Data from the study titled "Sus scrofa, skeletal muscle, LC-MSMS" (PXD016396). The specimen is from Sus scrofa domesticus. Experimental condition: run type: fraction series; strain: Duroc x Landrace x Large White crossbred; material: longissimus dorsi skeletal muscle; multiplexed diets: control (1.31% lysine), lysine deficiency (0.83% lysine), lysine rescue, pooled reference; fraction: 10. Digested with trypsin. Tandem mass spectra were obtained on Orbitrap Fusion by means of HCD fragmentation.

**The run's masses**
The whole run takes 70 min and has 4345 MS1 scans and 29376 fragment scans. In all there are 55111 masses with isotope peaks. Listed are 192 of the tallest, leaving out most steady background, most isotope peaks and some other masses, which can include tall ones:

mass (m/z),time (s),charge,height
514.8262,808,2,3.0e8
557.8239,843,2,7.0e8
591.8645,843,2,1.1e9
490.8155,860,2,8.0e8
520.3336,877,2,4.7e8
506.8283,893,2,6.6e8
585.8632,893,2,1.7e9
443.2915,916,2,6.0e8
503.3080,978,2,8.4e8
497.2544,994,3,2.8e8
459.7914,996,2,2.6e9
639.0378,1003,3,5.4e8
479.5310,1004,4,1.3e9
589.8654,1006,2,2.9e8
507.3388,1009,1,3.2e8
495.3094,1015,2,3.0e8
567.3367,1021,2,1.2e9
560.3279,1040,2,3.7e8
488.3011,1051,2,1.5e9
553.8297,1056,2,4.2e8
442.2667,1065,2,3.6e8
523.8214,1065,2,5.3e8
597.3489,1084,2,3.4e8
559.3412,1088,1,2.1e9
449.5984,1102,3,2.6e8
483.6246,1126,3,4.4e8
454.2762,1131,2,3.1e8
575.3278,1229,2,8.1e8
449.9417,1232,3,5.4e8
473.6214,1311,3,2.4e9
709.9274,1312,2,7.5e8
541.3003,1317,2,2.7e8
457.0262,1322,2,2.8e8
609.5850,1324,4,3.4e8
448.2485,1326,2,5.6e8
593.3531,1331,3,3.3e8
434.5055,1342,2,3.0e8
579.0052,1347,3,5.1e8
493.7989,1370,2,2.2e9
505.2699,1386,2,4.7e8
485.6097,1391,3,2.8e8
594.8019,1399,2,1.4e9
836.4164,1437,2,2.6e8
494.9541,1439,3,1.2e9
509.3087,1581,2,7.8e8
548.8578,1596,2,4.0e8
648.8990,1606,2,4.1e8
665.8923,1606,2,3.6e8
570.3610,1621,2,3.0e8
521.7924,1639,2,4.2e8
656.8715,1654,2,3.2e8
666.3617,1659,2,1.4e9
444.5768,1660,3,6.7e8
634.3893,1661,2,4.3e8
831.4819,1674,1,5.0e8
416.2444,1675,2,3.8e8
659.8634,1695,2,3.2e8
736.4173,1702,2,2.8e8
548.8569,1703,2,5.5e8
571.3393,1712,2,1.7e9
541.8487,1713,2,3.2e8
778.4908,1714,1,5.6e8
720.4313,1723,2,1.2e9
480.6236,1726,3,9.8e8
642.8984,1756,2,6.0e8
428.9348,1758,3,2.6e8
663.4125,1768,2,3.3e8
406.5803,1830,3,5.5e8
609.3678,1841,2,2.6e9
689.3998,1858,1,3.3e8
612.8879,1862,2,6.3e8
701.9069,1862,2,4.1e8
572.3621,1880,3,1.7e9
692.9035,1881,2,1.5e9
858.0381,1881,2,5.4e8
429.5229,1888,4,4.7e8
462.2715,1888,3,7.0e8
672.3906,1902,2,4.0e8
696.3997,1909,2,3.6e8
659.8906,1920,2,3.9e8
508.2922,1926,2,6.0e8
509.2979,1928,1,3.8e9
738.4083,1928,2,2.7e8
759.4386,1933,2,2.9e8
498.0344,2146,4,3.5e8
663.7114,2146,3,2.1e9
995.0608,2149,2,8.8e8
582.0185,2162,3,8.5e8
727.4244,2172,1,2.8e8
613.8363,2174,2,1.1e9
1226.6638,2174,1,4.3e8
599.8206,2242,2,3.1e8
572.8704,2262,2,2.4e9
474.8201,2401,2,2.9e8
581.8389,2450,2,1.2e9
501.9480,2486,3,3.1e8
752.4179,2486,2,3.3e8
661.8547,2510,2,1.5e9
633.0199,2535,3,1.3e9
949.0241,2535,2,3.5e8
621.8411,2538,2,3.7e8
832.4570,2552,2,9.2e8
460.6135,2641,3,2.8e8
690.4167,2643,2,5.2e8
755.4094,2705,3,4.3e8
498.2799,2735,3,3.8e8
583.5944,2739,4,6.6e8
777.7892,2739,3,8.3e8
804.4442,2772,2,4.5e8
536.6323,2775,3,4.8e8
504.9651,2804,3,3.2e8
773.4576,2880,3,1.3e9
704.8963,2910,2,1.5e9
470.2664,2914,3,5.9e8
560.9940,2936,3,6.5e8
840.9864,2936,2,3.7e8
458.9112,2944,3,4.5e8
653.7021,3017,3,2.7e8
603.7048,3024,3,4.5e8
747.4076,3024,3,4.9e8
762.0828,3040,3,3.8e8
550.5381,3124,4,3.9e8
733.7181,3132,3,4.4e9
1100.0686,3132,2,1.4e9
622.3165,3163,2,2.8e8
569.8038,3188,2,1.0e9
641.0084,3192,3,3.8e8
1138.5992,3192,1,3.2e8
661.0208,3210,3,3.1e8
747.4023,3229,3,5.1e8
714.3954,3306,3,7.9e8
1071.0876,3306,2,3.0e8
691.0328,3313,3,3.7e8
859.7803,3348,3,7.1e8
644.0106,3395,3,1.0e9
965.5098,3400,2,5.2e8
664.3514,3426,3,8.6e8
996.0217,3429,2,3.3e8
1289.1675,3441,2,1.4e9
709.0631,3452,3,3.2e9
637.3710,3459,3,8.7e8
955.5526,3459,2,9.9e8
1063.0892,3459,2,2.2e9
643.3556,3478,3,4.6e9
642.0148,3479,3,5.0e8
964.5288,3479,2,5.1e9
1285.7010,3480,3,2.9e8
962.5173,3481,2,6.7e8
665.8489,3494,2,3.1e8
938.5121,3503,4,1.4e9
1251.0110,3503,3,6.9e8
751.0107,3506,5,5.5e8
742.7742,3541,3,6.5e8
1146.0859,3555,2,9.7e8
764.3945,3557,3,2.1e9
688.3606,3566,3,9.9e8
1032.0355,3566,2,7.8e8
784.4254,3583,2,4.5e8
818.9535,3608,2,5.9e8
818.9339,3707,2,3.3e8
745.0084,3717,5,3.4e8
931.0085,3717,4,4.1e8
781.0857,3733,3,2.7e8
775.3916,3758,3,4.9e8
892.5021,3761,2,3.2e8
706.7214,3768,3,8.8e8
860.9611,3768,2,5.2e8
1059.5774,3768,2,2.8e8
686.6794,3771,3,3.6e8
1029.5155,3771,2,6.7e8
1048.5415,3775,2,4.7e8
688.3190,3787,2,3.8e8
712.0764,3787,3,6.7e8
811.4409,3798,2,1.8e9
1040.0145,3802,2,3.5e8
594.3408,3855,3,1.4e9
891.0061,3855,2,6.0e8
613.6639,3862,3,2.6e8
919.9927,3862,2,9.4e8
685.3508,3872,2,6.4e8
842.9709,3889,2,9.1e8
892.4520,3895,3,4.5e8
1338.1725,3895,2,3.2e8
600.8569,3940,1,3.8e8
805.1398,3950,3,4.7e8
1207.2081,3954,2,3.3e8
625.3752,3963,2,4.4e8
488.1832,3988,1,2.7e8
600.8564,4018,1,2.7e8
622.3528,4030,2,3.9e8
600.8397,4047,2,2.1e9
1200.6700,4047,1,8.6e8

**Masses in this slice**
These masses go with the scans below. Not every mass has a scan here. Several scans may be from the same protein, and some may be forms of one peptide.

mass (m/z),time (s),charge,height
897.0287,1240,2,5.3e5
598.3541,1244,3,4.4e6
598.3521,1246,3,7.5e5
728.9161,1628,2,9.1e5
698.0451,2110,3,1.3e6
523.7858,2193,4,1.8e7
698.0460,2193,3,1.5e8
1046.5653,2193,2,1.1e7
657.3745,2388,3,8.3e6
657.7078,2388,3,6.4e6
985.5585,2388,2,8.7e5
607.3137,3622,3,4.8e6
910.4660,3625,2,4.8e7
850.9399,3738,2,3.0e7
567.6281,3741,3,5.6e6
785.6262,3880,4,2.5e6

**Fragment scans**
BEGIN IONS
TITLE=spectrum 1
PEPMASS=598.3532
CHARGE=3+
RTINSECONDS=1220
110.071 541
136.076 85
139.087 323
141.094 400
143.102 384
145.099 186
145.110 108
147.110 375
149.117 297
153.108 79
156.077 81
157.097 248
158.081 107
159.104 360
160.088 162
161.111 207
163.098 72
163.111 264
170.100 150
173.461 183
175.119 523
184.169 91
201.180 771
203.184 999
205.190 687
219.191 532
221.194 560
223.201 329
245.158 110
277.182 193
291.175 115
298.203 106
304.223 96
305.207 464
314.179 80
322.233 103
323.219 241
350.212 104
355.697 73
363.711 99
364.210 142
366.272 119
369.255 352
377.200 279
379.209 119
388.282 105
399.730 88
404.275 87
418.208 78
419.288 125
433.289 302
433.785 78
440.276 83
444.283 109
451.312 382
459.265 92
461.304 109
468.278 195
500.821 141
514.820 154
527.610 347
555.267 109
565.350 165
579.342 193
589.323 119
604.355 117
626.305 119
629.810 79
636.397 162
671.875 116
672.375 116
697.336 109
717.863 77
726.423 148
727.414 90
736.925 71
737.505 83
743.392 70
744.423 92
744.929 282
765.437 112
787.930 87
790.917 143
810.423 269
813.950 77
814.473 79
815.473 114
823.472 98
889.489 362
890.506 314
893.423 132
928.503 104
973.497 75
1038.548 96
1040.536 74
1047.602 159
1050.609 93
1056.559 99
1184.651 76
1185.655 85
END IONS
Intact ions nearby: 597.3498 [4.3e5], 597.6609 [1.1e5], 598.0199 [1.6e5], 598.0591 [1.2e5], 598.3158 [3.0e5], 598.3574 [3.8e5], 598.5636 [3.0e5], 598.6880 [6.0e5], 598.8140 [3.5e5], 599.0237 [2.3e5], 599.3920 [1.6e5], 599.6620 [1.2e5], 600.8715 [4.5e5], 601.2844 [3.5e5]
Peptide: [iTRAQ8plex]-K[iTRAQ8plex]QYEANK[iTRAQ8plex] (confidence 0.90)
Protein: Nebulin isoform 3 (A0A481BBQ7)
Explained peaks: 451.312 y1; 565.350 y2; 636.397 y3; 765.437 y4; 928.503 y5; 1056.559 y6; 737.505 b1; 369.255 b1++; 433.289 b2++; 514.820 b3++; 579.342 b4++; 671.875 b6++; 1038.548 y6-H2O; 136.076 imm Y; 672.375 b6++ M+1

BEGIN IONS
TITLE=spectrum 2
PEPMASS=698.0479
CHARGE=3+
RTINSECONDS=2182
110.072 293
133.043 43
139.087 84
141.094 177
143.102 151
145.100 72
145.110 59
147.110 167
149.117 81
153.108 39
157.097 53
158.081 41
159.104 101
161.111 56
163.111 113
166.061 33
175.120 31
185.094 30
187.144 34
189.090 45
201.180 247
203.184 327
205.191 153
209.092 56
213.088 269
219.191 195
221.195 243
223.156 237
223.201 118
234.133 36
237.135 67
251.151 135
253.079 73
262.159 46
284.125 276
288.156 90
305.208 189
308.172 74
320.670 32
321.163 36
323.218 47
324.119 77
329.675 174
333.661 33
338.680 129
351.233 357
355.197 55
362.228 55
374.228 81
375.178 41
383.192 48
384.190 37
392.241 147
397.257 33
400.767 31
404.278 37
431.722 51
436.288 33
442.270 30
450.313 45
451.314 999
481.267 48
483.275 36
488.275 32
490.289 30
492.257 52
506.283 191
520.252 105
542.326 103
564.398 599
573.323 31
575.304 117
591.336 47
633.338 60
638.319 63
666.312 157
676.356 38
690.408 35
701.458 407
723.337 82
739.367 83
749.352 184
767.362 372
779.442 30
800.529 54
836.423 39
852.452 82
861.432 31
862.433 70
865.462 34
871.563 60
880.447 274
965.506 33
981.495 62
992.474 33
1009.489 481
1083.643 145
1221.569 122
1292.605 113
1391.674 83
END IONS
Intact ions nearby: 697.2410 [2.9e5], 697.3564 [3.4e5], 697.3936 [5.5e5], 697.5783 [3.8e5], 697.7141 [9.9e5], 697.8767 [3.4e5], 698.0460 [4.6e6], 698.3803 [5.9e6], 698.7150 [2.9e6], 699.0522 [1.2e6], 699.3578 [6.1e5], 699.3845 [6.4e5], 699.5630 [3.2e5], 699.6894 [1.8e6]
Peptide: [iTRAQ8plex]-SNC[Carbamidomethyl]TIEPDAVHIK[iTRAQ8plex] (confidence 0.99)
Protein: Nebulin isoform 3 (A0A481BBQ7)
Explained peaks: 451.314 y1; 564.398 y2; 701.458 y3; 351.233 y3++; 800.529 y4; 400.767 y4++; 871.563 y5; 436.288 y5++; 1083.643 y7; 542.326 y7++; 392.241 b1; 506.283 b2; 666.312 b3; 767.362 b4; 880.447 b5; 1009.489 b6; 1221.569 b8; 1292.605 b9; 1391.674 b10; 488.275 b2-H2O; 749.352 b4-H2O; 862.433 b5-H2O; 638.319 a3; 739.367 a4; 852.452 a5; 981.495 a6; 213.088 int PD; 223.156 int HI-CO; 237.135 int VH; 251.151 int HI; 284.125 int PDA; 308.172 int AVH; 383.192 int PDAV; 520.252 int PDAVH; 633.338 int PDAVHI; 110.072 imm H; 133.043 imm C(cam)

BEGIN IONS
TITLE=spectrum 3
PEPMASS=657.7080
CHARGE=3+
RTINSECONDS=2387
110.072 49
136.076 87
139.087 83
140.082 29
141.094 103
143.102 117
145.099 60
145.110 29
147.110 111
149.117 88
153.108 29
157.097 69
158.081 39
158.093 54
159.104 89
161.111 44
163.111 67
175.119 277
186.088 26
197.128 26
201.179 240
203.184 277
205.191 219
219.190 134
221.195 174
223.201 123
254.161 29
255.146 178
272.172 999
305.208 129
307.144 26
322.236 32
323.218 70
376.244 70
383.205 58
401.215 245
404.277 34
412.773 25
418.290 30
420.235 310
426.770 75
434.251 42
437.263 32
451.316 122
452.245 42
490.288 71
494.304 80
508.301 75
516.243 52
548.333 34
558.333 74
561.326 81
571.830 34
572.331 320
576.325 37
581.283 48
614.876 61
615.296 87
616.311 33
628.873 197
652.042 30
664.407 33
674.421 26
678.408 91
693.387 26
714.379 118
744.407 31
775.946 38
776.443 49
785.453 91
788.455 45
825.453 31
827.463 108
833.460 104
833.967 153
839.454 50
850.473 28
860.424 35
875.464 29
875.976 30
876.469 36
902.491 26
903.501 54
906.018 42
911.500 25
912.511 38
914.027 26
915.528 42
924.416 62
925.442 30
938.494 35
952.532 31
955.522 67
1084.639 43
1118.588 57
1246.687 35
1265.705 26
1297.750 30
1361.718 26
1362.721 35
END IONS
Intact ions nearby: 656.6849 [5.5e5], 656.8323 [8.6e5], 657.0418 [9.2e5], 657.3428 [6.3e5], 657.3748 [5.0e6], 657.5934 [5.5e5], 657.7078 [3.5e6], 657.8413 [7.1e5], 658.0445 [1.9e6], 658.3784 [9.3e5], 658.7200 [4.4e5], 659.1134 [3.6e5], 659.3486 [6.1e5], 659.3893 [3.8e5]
Peptide: [iTRAQ8plex]-DK[iTRAQ8plex]YQLVVDEPR at M+1 (confidence 0.99)
Protein: Nebulin isoform 3 (A0A481BBQ7)
Explained peaks: 175.119 y1; 272.172 y2; 401.215 y3; 516.243 y4; 714.379 y6; 827.463 y7; 955.522 y8; 1118.588 y9; 775.946 y10++; 420.235 b1; 426.770 b2++; 508.301 b3++; 572.331 b4++; 628.873 b5++; 678.408 b6++; 785.453 b8++; 158.093 y1-NH3; 254.161 y2-H2O; 255.146 y2-NH3; 383.205 y3-H2O; 938.494 y8-NH3; 776.443 b8-H2O++; 136.076 imm Y

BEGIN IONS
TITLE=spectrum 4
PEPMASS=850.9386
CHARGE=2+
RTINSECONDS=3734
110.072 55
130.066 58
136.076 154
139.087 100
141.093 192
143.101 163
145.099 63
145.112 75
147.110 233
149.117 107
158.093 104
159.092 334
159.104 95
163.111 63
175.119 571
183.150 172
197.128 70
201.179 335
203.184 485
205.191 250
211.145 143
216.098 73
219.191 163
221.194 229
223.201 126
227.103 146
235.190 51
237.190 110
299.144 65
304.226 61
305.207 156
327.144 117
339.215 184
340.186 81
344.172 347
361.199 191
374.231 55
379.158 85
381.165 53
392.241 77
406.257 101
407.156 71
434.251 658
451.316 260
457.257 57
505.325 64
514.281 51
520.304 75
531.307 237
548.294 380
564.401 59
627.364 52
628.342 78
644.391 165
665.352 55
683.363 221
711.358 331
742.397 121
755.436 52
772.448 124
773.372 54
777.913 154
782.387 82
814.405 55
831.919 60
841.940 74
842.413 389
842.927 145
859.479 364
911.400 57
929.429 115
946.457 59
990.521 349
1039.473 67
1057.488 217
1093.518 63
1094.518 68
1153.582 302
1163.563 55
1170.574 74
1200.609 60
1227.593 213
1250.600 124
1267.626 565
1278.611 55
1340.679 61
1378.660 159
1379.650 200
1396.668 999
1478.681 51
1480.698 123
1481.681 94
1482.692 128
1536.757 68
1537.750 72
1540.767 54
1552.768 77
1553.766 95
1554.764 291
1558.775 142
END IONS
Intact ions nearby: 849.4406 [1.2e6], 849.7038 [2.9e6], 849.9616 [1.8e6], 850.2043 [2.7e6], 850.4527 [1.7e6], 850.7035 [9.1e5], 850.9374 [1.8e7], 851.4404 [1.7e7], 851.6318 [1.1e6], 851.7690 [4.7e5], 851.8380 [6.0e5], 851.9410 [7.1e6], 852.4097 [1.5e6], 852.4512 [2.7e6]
Peptide: [iTRAQ8plex]-ENYMSQLGIWR (confidence 0.99)
Protein: Nebulin isoform 3 (A0A481BBQ7)
Explained peaks: 175.119 y1; 361.199 y2; 531.307 y4; 644.391 y5; 772.448 y6; 859.479 y7; 990.521 y8; 1153.582 y9; 1267.626 y10; 434.251 b1; 548.294 b2; 711.358 b3; 842.413 b4; 929.429 b5; 1057.488 b6; 1170.574 b7; 1227.593 b8; 1340.679 b9; 158.093 y1-NH3; 344.172 y2-NH3; 457.257 y3-NH3; 514.281 y4-NH3; 627.364 y5-NH3; 1250.600 y10-NH3; 1039.473 b6-H2O; 406.257 a1; 520.304 a2; 683.363 a3; 814.405 a4; 841.940 precursor-H2O++; 216.098 int SQ; 136.076 imm Y; 159.092 imm W

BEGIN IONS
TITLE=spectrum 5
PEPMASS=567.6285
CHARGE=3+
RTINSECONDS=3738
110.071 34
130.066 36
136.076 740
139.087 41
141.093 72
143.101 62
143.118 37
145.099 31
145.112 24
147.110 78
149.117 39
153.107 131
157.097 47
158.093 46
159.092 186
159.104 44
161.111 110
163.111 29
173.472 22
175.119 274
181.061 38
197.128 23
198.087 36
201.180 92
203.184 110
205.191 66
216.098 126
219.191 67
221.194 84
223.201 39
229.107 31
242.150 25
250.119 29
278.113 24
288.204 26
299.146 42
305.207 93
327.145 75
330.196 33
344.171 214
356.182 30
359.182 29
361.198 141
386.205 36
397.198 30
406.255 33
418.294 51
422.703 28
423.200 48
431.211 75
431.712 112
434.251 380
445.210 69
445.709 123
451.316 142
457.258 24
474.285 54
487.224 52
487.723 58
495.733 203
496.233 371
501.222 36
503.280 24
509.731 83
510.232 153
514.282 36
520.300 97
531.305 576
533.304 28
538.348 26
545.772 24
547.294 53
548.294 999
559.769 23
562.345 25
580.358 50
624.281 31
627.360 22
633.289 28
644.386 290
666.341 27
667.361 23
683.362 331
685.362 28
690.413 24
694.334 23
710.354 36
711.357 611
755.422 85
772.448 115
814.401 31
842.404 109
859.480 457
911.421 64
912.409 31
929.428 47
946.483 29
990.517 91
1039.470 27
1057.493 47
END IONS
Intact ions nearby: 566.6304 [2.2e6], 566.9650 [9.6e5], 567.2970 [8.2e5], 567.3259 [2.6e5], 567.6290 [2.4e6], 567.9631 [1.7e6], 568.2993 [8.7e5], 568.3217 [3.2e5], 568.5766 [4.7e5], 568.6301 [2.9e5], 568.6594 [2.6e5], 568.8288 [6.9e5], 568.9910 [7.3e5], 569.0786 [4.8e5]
Same neutral mass as scan 4, at another charge and at about the same time. Shared peaks include that scan's b6, y1, y2, y4, y5, y6, y7 and y8.
Peptide: [iTRAQ8plex]-ENYMSQLGIWR (confidence 0.99)
Protein: Nebulin isoform 3 (A0A481BBQ7)
Explained peaks: 175.119 y1; 361.198 y2; 474.285 y3; 531.305 y4; 644.386 y5; 772.448 y6; 859.480 y7; 990.517 y8; 434.251 b1; 548.294 b2; 711.357 b3; 842.404 b4; 929.428 b5; 1057.493 b6; 158.093 y1-NH3; 344.171 y2-NH3; 457.258 y3-NH3; 514.282 y4-NH3; 627.360 y5-NH3; 755.422 y6-NH3; 694.334 b3-NH3; 911.421 b5-H2O; 912.409 b5-NH3; 1039.470 b6-H2O; 406.255 a1; 520.300 a2; 683.362 a3; 198.087 int SQ-H2O; 216.098 int SQ; 242.150 int QL; 250.119 int NY-CO; 278.113 int NY; 386.205 int SQLG; 136.076 imm Y; 159.092 imm W

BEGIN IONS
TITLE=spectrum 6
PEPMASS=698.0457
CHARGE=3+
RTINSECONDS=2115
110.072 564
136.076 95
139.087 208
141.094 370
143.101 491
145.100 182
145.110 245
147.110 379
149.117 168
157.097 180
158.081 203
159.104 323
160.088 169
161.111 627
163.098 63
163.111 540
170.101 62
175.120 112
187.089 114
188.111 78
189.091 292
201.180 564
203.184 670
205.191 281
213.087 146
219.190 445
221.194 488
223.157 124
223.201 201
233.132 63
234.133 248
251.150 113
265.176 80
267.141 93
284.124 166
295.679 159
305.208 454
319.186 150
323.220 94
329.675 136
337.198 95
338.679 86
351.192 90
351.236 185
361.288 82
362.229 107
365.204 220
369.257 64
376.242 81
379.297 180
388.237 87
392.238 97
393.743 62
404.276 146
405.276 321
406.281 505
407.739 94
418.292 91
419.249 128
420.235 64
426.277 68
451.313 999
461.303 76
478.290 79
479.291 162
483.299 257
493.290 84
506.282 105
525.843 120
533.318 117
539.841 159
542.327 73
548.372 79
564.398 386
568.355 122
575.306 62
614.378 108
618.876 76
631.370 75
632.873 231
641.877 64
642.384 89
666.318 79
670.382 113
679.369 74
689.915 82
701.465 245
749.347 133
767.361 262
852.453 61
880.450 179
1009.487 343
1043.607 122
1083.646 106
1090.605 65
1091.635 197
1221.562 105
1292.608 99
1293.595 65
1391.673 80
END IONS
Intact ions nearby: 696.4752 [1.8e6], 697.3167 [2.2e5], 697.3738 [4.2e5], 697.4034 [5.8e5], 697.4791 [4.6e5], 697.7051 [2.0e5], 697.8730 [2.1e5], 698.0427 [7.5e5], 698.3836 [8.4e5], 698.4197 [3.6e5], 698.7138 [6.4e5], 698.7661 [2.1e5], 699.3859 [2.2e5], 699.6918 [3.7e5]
Same precursor as scan 2. Recurring here: scan 2's b9, b10, y1, y2, y3, y3++, y7 and y7++.
Peptide: [iTRAQ8plex]-SNC[Carbamidomethyl]TIEPDAVHIK[iTRAQ8plex] (confidence 0.99)
Protein: Nebulin isoform 3 (A0A481BBQ7)
Explained peaks: 451.313 y1; 564.398 y2; 701.465 y3; 351.236 y3++; 1083.646 y7; 542.327 y7++; 392.238 b1; 506.282 b2; 666.318 b3; 767.361 b4; 880.450 b5; 1009.487 b6; 1221.562 b8; 1292.608 b9; 1391.673 b10; 533.318 y7-H2O++; 749.347 b4-H2O; 478.290 a2; 852.453 a5; 284.124 int PDA; 110.072 imm H

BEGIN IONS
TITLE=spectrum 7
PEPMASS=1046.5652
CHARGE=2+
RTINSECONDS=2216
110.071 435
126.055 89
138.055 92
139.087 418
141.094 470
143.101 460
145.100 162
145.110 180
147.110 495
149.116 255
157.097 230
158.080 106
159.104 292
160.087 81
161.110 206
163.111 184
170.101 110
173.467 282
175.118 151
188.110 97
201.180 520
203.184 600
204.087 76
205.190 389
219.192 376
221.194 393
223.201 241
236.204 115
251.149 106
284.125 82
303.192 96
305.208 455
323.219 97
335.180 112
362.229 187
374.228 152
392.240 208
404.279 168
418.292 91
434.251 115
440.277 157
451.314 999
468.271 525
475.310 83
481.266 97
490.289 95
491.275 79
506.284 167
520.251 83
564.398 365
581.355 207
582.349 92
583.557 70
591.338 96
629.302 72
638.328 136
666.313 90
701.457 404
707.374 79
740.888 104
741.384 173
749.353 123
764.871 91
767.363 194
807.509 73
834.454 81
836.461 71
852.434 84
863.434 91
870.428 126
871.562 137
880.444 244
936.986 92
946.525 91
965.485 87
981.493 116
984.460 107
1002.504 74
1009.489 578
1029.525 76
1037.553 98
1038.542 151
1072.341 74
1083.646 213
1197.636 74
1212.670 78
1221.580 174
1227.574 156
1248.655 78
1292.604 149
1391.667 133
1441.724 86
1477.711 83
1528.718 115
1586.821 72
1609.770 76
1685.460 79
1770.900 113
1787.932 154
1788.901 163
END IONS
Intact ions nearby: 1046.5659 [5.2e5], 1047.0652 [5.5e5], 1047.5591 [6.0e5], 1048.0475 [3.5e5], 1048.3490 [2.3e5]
The same neutral mass as scan 6, in a different charge state, but 2 min later. Shared peaks include scan 6's b6, b8, b9, b10, y1, y2, y3 and y7.
Peptide: [iTRAQ8plex]-SNC[Carbamidomethyl]TIEPDAVHIK[iTRAQ8plex] (confidence 0.99)
Protein: Nebulin isoform 3 (A0A481BBQ7)
Explained peaks: 451.314 y1; 564.398 y2; 701.457 y3; 871.562 y5; 1083.646 y7; 1212.670 y8; 1586.821 y11; 392.240 b1; 506.284 b2; 666.313 b3; 767.363 b4; 880.444 b5; 1009.489 b6; 1221.580 b8; 1292.604 b9; 1391.667 b10; 1528.718 b11; 764.871 b11++; 749.353 b4-H2O; 863.434 b5-NH3; 638.328 a3; 981.493 a6; 1037.553 precursor-H2O++; 520.251 int PDAVH; 110.071 imm H

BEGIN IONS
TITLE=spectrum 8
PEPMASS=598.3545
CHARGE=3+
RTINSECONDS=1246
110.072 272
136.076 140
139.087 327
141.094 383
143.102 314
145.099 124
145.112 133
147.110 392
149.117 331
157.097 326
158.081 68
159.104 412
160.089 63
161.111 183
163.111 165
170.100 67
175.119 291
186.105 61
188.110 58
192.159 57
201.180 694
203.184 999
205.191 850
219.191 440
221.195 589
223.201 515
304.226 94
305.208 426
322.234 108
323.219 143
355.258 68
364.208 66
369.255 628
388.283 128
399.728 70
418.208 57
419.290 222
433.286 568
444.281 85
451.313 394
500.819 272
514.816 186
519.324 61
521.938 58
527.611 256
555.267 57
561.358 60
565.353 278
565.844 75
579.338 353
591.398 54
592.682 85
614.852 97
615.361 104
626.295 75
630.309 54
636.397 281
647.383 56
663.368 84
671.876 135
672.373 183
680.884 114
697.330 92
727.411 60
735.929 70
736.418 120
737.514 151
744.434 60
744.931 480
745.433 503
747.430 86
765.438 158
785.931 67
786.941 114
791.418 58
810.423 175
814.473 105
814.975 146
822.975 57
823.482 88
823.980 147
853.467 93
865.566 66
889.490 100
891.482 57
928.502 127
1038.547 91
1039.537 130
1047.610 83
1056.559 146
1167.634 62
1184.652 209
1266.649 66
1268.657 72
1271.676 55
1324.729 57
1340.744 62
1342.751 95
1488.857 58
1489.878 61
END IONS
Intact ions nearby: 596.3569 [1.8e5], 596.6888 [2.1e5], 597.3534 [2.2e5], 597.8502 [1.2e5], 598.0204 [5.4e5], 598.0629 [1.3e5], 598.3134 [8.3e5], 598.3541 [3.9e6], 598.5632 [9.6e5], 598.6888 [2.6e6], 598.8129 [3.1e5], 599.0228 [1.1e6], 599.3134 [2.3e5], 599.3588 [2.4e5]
The same precursor as scan 1 and at about the same time. Shared peaks include that scan's b4++, b6++, y1, y2, y3, y4, y5 and y6.
Peptide: [iTRAQ8plex]-K[iTRAQ8plex]QYEANK[iTRAQ8plex] (confidence 0.99)
Protein: Nebulin isoform 3 (A0A481BBQ7)
Explained peaks: 451.313 y1; 565.353 y2; 636.397 y3; 765.438 y4; 928.502 y5; 1056.559 y6; 737.514 b1; 369.255 b1++; 865.566 b2; 433.286 b2++; 514.816 b3++; 579.338 b4++; 614.852 b5++; 1342.751 b6; 671.876 b6++; 747.430 y4-H2O; 1038.547 y6-H2O; 1039.537 y6-NH3; 1324.729 b6-H2O; 663.368 b6-NH3++; 592.682 precursor-NH3+++; 136.076 imm Y; 305.208 intact tag; 672.373 b6++ M+1

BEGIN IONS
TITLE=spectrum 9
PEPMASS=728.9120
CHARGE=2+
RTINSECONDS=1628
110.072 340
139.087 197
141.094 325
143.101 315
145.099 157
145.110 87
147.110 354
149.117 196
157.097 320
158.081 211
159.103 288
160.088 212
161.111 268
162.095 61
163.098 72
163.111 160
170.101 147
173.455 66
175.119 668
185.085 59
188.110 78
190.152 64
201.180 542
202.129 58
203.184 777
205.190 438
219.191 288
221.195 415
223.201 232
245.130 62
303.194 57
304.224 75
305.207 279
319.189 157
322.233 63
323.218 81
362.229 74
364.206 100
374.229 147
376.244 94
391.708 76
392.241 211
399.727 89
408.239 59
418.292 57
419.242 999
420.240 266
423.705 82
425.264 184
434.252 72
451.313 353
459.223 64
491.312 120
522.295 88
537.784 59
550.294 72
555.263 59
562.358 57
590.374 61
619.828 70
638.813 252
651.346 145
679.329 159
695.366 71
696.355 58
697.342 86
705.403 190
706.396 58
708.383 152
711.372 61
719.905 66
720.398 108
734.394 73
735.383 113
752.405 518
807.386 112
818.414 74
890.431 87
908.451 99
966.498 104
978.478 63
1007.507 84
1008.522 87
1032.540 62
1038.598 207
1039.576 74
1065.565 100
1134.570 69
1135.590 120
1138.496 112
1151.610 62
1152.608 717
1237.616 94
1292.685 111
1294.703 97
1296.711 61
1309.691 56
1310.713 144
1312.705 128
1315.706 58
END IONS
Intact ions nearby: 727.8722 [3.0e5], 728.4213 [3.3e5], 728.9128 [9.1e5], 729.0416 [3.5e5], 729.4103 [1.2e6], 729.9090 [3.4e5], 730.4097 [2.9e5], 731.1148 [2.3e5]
Peptide: [iTRAQ8plex]-SVVDTPEHLR (confidence 0.90)
Protein: Nebulin isoform 3 (A0A481BBQ7)
Explained peaks: 175.119 y1; 425.264 y3; 651.346 y5; 752.405 y6; 966.498 y8; 1065.565 y9; 392.241 b1; 491.312 b2; 590.374 b3; 705.403 b4; 1032.540 b7; 408.239 y3-NH3; 734.394 y6-H2O; 735.383 y6-NH3; 1151.610 b8-H2O; 719.905 precursor-H2O++; 720.398 precursor-NH3++; 110.072 imm H

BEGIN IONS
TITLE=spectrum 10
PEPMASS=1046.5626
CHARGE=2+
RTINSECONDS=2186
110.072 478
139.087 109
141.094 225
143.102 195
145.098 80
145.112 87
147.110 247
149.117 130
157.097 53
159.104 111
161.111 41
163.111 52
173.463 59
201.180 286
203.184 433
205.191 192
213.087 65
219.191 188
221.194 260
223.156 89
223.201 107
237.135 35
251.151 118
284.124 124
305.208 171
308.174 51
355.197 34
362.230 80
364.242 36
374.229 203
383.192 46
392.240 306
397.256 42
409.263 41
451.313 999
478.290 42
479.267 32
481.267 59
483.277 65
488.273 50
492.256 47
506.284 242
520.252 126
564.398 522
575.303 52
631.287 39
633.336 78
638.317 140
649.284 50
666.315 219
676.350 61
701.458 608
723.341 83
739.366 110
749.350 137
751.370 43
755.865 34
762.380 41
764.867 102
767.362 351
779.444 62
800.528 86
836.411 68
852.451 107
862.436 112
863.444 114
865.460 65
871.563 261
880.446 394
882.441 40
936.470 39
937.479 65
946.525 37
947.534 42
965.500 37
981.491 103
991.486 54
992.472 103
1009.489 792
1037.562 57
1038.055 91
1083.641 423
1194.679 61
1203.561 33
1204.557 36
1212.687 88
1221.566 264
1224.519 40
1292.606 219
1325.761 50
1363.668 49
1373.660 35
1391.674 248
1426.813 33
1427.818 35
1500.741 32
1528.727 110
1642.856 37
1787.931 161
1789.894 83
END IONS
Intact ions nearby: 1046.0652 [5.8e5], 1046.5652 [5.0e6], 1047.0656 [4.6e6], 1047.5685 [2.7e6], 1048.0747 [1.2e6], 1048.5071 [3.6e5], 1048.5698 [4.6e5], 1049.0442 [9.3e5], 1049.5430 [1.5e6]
The same neutral mass as scan 6, at another charge. The peaks in common include that scan's b6, b8, b9, b10, y1, y2, y3 and y7.
Peptide: [iTRAQ8plex]-SNC[Carbamidomethyl]TIEPDAVHIK[iTRAQ8plex] (confidence 0.99)
Protein: Nebulin isoform 3 (A0A481BBQ7)
Explained peaks: 451.313 y1; 564.398 y2; 701.458 y3; 800.528 y4; 871.563 y5; 1083.641 y7; 1212.687 y8; 1325.761 y9; 1426.813 y10; 392.240 b1; 506.284 b2; 666.315 b3; 767.362 b4; 880.446 b5; 1009.489 b6; 1221.566 b8; 1292.606 b9; 1391.674 b10; 1528.727 b11; 764.867 b11++; 1194.679 y8-H2O; 488.273 b2-H2O; 649.284 b3-NH3; 749.350 b4-H2O; 862.436 b5-H2O; 991.486 b6-H2O; 1203.561 b8-H2O; 1373.660 b10-H2O; 755.865 b11-H2O++; 478.290 a2; 638.317 a3; 739.366 a4; 852.451 a5; 981.491 a6; 1363.668 a10; 1500.741 a11; 1037.562 precursor-H2O++; 1038.055 precursor-NH3++; 213.087 int PD; 223.156 int HI-CO; 237.135 int VH; 251.151 int HI; 284.124 int PDA; 383.192 int PDAV; 520.252 int PDAVH; 633.336 int PDAVHI; 110.072 imm H; 863.444 b5-H2O M+1; 1204.557 b8-H2O M+1; 1427.818 y10 M+1

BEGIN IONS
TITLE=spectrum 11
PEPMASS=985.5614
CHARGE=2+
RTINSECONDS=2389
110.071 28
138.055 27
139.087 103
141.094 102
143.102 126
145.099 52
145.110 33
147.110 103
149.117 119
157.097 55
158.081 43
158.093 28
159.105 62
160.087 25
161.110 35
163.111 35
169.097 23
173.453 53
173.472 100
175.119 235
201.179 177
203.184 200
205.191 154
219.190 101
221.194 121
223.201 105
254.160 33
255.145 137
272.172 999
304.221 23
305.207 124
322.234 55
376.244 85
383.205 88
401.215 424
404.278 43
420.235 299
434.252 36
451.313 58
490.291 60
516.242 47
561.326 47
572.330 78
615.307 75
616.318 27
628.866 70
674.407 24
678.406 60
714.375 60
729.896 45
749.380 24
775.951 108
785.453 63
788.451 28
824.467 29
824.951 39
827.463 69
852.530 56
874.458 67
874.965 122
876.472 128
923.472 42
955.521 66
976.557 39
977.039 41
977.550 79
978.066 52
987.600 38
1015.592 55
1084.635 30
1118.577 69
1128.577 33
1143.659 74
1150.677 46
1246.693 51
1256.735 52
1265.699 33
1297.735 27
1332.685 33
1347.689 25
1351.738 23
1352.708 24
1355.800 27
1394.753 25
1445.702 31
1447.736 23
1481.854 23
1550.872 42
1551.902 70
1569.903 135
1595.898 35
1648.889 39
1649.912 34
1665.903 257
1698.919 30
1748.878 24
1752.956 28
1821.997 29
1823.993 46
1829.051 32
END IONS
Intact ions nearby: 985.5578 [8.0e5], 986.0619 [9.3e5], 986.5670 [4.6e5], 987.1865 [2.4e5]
Peptide: [iTRAQ8plex]-DK[iTRAQ8plex]YQLVVDEPR (confidence 0.99)
Protein: Nebulin isoform 3 (A0A481BBQ7)
Explained peaks: 175.119 y1; 272.172 y2; 401.215 y3; 516.242 y4; 615.307 y5; 714.375 y6; 827.463 y7; 955.521 y8; 1118.577 y9; 1550.872 y10; 775.951 y10++; 420.235 b1; 852.530 b2; 1015.592 b3; 1143.659 b4; 1256.735 b5; 628.866 b5++; 1355.800 b6; 678.406 b6++; 1569.903 b8; 785.453 b8++; 1698.919 b9; 158.093 y1-NH3; 254.160 y2-H2O; 255.145 y2-NH3; 383.205 y3-H2O; 1551.902 b8-H2O; 987.600 a3; 976.557 precursor-H2O++; 977.039 precursor-NH3++

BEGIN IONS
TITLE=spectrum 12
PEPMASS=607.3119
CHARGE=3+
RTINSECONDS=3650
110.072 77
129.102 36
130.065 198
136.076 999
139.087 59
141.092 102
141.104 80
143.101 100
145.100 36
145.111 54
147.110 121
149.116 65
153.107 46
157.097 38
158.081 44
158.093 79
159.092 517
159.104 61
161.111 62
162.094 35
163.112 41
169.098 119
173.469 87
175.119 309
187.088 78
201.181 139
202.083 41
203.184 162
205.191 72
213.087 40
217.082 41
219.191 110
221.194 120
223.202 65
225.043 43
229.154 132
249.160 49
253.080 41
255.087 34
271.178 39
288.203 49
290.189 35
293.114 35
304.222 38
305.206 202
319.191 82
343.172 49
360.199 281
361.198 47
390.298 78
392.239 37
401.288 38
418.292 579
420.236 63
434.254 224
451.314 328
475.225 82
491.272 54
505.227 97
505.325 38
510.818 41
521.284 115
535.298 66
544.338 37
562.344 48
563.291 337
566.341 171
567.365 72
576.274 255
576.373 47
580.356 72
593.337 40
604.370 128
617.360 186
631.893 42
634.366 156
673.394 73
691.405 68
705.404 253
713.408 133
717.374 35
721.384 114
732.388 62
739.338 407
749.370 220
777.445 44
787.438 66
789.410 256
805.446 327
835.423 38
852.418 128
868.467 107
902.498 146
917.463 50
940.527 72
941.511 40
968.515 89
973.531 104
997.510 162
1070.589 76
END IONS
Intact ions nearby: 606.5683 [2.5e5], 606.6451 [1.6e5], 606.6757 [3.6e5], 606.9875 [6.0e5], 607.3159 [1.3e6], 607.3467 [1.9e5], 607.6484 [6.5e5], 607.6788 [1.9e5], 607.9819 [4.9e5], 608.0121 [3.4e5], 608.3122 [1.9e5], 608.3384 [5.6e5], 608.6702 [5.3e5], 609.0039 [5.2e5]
Peptide: [iTRAQ8plex]-LWSNYLYTDNAR (confidence 0.99)
Protein: Nebulin isoform 3 (A0A481BBQ7)
Explained peaks: 175.119 y1; 360.199 y3; 475.225 y4; 576.274 y5; 739.338 y6; 852.418 y7; 418.292 b1; 604.370 b2; 691.405 b3; 805.446 b4; 968.515 b5; 158.093 y1-NH3; 343.172 y3-NH3; 673.394 b3-H2O; 787.438 b4-H2O; 390.298 a1; 576.373 a2; 136.076 imm Y; 159.092 imm W
Likely also present: [iTRAQ8plex]-EEWPALGDSEILR (3+, m/z 606.99): 288.203 y2; 401.288 y3; 617.360 y5; 732.388 y6; 749.370 b3; 789.410 y7; 902.498 y8; 917.463 b5; 973.531 y9

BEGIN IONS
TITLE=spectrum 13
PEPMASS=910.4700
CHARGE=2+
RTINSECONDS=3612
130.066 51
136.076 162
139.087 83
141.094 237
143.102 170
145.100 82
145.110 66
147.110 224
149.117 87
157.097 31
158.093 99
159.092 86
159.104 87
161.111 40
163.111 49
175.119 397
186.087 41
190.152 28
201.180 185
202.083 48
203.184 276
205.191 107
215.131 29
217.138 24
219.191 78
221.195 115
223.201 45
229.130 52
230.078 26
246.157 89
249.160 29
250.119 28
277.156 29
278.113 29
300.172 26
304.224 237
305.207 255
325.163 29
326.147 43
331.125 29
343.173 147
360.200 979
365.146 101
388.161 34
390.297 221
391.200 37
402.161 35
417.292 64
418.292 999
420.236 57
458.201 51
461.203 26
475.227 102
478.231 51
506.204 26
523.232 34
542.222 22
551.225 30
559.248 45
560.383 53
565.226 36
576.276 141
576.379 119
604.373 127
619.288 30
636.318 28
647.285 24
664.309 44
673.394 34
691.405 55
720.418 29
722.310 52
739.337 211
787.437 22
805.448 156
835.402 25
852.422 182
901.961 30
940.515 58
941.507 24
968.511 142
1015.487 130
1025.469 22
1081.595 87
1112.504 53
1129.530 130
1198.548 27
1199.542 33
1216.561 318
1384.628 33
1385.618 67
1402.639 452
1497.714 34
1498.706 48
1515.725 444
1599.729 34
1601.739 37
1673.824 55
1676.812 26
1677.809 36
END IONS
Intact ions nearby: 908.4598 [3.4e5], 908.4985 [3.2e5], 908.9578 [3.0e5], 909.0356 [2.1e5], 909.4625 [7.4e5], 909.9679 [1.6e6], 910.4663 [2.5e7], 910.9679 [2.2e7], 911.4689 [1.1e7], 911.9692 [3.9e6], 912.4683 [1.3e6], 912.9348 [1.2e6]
Same neutral mass as scan 12, at another charge. Shared peaks include that scan's b4, b5, y1, y3, y4, y5, y6 and y7.
Peptide: [iTRAQ8plex]-LWSNYLYTDNAR (confidence 0.99)
Protein: Nebulin isoform 3 (A0A481BBQ7)
Explained peaks: 175.119 y1; 246.157 y2; 360.200 y3; 475.227 y4; 576.276 y5; 739.337 y6; 852.422 y7; 1015.487 y8; 1129.530 y9; 1216.561 y10; 1402.639 y11; 604.373 b2; 691.405 b3; 805.448 b4; 968.511 b5; 1081.595 b6; 158.093 y1-NH3; 229.130 y2-NH3; 343.173 y3-NH3; 458.201 y4-NH3; 559.248 y5-NH3; 722.310 y6-NH3; 835.402 y7-NH3; 1112.504 y9-NH3; 1198.548 y10-H2O; 1199.542 y10-NH3; 1384.628 y11-H2O; 1385.618 y11-NH3; 673.394 b3-H2O; 787.437 b4-H2O; 576.379 a2; 940.515 a5; 901.961 precursor-NH3++; 186.087 int NA; 202.083 int SN; 230.078 int DN; 249.160 int YL-CO; 250.119 int NY-CO; 277.156 int YL; 278.113 int NY; 331.125 int TDN; 365.146 int SNY; 388.161 int WSN; 391.200 int NYL; 402.161 int TDNA; 478.231 int SNYL; 551.225 int WSNY; 136.076 imm Y; 159.092 imm W

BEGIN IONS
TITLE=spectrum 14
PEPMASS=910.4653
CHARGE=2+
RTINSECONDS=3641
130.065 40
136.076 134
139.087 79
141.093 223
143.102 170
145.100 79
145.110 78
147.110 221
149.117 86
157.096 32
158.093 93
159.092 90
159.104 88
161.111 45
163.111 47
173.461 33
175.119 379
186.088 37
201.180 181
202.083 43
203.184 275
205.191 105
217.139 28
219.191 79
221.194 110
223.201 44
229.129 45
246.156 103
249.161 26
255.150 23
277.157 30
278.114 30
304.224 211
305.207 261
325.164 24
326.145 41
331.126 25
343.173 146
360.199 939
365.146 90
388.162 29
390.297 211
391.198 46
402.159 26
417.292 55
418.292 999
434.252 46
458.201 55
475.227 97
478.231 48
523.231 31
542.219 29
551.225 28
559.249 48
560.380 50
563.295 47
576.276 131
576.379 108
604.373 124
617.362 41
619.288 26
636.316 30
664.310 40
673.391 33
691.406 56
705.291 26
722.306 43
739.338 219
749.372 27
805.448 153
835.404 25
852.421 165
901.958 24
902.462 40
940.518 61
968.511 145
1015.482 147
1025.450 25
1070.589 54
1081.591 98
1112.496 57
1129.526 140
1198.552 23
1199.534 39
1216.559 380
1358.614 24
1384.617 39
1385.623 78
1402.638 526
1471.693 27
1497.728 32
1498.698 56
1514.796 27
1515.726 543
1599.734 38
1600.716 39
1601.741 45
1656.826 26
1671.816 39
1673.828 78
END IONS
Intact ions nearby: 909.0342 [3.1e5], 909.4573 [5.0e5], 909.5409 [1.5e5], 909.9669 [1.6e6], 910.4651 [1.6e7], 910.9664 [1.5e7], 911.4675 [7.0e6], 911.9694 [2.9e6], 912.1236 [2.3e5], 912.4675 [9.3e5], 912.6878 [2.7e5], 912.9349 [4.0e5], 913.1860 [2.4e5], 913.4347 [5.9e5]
The same neutral mass as scan 12, in a different charge state and at about the same time. Recurring here: that scan's b4, b5, y1, y3, y4, y5, y6 and y7.
Peptide: [iTRAQ8plex]-LWSNYLYTDNAR (confidence 0.99)
Protein: Nebulin isoform 3 (A0A481BBQ7)
Explained peaks: 175.119 y1; 246.156 y2; 360.199 y3; 475.227 y4; 576.276 y5; 739.338 y6; 852.421 y7; 1015.482 y8; 1129.526 y9; 1216.559 y10; 1402.638 y11; 418.292 b1; 604.373 b2; 691.406 b3; 805.448 b4; 968.511 b5; 1081.591 b6; 158.093 y1-NH3; 229.129 y2-NH3; 343.173 y3-NH3; 458.201 y4-NH3; 559.249 y5-NH3; 722.306 y6-NH3; 835.404 y7-NH3; 1112.496 y9-NH3; 1198.552 y10-H2O; 1199.534 y10-NH3; 1384.617 y11-H2O; 1385.623 y11-NH3; 673.391 b3-H2O; 390.297 a1; 576.379 a2; 940.518 a5; 901.958 precursor-NH3++; 186.088 int NA; 202.083 int SN; 249.161 int YL-CO; 277.157 int YL; 278.114 int NY; 331.126 int TDN; 365.146 int SNY; 388.162 int WSN; 391.198 int NYL; 402.159 int TDNA; 478.231 int SNYL; 551.225 int WSNY; 136.076 imm Y; 159.092 imm W; 902.462 precursor-NH3++ M+1

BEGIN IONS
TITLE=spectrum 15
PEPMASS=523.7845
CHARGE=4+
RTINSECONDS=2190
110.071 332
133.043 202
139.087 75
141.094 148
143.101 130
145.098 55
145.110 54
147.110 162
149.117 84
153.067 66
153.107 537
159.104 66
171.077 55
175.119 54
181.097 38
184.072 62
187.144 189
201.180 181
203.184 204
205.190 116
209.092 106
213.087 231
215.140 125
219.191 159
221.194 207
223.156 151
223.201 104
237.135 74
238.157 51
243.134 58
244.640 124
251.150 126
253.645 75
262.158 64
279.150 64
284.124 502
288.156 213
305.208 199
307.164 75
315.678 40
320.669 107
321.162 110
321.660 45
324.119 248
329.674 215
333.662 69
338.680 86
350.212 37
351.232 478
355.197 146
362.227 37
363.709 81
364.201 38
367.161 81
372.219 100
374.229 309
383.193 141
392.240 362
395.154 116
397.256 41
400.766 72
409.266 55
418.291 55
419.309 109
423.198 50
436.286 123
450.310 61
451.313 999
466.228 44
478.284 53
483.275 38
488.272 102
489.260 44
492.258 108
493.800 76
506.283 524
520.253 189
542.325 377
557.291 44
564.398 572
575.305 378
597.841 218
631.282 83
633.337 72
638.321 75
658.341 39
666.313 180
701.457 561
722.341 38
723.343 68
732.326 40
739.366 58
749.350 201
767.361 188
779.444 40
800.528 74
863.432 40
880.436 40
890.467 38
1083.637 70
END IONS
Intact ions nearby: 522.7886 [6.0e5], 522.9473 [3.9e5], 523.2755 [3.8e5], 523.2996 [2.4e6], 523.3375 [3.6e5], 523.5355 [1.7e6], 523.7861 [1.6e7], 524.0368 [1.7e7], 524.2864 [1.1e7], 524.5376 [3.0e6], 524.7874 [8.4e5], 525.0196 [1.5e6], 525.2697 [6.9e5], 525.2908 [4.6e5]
Same neutral mass as scan 10, at another charge and at about the same time. The peaks in common include that scan's b3, b4, b5, y1, y2, y3, y4 and y7.
Peptide: [iTRAQ8plex]-SNC[Carbamidomethyl]TIEPDAVHIK[iTRAQ8plex] (confidence 0.99)
Protein: Nebulin isoform 3 (A0A481BBQ7)
Explained peaks: 451.313 y1; 564.398 y2; 701.457 y3; 351.232 y3++; 800.528 y4; 400.766 y4++; 436.286 y5++; 493.800 y6++; 1083.637 y7; 542.325 y7++; 392.240 b1; 506.283 b2; 666.313 b3; 767.361 b4; 880.436 b5; 597.841 y8-H2O++; 488.272 b2-H2O; 489.260 b2-NH3; 749.350 b4-H2O; 863.432 b5-NH3; 478.284 a2; 638.321 a3; 739.366 a4; 284.124 int PDA; 383.193 int PDAV; 423.198 int DAVH; 110.071 imm H; 133.043 imm C(cam)

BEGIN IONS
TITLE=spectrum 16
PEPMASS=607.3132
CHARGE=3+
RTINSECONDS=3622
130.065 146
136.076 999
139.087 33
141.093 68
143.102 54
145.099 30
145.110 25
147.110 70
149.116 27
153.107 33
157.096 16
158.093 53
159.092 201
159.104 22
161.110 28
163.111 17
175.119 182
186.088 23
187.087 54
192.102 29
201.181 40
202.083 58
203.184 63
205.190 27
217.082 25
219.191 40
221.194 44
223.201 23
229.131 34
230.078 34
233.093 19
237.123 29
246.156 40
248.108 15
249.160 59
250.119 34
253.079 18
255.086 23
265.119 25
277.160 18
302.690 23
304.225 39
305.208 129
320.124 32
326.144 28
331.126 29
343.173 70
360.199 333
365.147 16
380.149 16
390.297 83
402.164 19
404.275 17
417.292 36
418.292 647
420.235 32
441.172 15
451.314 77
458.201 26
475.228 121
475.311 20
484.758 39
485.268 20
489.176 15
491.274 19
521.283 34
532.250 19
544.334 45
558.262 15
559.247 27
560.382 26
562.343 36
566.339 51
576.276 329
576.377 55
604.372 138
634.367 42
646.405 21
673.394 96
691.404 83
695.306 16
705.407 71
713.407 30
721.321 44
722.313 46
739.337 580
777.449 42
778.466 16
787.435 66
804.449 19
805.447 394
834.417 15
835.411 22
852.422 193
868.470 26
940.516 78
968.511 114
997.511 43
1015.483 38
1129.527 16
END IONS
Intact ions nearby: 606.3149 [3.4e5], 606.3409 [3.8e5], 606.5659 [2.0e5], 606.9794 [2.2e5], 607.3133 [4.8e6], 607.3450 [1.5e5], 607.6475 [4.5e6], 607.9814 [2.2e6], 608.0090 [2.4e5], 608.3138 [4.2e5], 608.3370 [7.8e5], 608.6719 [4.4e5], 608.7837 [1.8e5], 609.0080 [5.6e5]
Same neutral mass as scan 14, in a different charge state and at about the same time. Shared peaks include scan 14's y2, y3, y4, y5, y6, y7, y8 and y9.
Peptide: [iTRAQ8plex]-LWSNYLYTDNAR (confidence 0.99)
Protein: Nebulin isoform 3 (A0A481BBQ7)
Explained peaks: 175.119 y1; 246.156 y2; 360.199 y3; 475.228 y4; 576.276 y5; 739.337 y6; 852.422 y7; 1015.483 y8; 1129.527 y9; 418.292 b1; 604.372 b2; 691.404 b3; 805.447 b4; 968.511 b5; 158.093 y1-NH3; 229.131 y2-NH3; 343.173 y3-NH3; 458.201 y4-NH3; 558.262 y5-H2O; 559.247 y5-NH3; 721.321 y6-H2O; 722.313 y6-NH3; 834.417 y7-H2O; 673.394 b3-H2O; 787.435 b4-H2O; 390.297 a1; 576.377 a2; 940.516 a5; 186.088 int NA; 202.083 int SN; 217.082 int TD; 230.078 int DN; 237.123 int YT-CO; 265.119 int YT; 331.126 int TDN; 365.147 int SNY; 402.164 int TDNA; 136.076 imm Y; 159.092 imm W

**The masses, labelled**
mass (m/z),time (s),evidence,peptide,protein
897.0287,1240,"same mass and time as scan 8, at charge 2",[iTRAQ8plex]-K[iTRAQ8plex]QYEANK[iTRAQ8plex],Nebulin isoform 3 (A0A481BBQ7)
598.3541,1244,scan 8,[iTRAQ8plex]-K[iTRAQ8plex]QYEANK[iTRAQ8plex],Nebulin isoform 3 (A0A481BBQ7)
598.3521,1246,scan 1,[iTRAQ8plex]-K[iTRAQ8plex]QYEANK[iTRAQ8plex],Nebulin isoform 3 (A0A481BBQ7)
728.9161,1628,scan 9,[iTRAQ8plex]-SVVDTPEHLR,Nebulin isoform 3 (A0A481BBQ7)
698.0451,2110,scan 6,[iTRAQ8plex]-SNC[Carbamidomethyl]TIEPDAVHIK[iTRAQ8plex],Nebulin isoform 3 (A0A481BBQ7)
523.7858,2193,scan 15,[iTRAQ8plex]-SNC[Carbamidomethyl]TIEPDAVHIK[iTRAQ8plex],Nebulin isoform 3 (A0A481BBQ7)
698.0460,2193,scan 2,[iTRAQ8plex]-SNC[Carbamidomethyl]TIEPDAVHIK[iTRAQ8plex],Nebulin isoform 3 (A0A481BBQ7)
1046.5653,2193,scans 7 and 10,[iTRAQ8plex]-SNC[Carbamidomethyl]TIEPDAVHIK[iTRAQ8plex],Nebulin isoform 3 (A0A481BBQ7)
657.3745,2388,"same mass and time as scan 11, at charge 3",[iTRAQ8plex]-DK[iTRAQ8plex]YQLVVDEPR,Nebulin isoform 3 (A0A481BBQ7)
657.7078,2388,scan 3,[iTRAQ8plex]-DK[iTRAQ8plex]YQLVVDEPR at M+1,Nebulin isoform 3 (A0A481BBQ7)
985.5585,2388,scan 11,[iTRAQ8plex]-DK[iTRAQ8plex]YQLVVDEPR,Nebulin isoform 3 (A0A481BBQ7)
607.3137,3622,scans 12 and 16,[iTRAQ8plex]-LWSNYLYTDNAR,Nebulin isoform 3 (A0A481BBQ7)
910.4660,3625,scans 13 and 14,[iTRAQ8plex]-LWSNYLYTDNAR,Nebulin isoform 3 (A0A481BBQ7)
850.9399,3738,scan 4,[iTRAQ8plex]-ENYMSQLGIWR,Nebulin isoform 3 (A0A481BBQ7)
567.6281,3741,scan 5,[iTRAQ8plex]-ENYMSQLGIWR,Nebulin isoform 3 (A0A481BBQ7)
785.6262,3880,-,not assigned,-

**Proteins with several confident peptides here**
- Scans 1, 2, 3, 4, 5, 6, 7, 8, 9, 10, 11, 12, 13, 14, 15 and 16: 6 peptides of Nebulin isoform 3 (A0A481BBQ7). These scans cover residues 5093-5104, 5276-5286, 5388-5398, 5427-5436, 5494-5506 and 5522-5528 of its 6704 residues.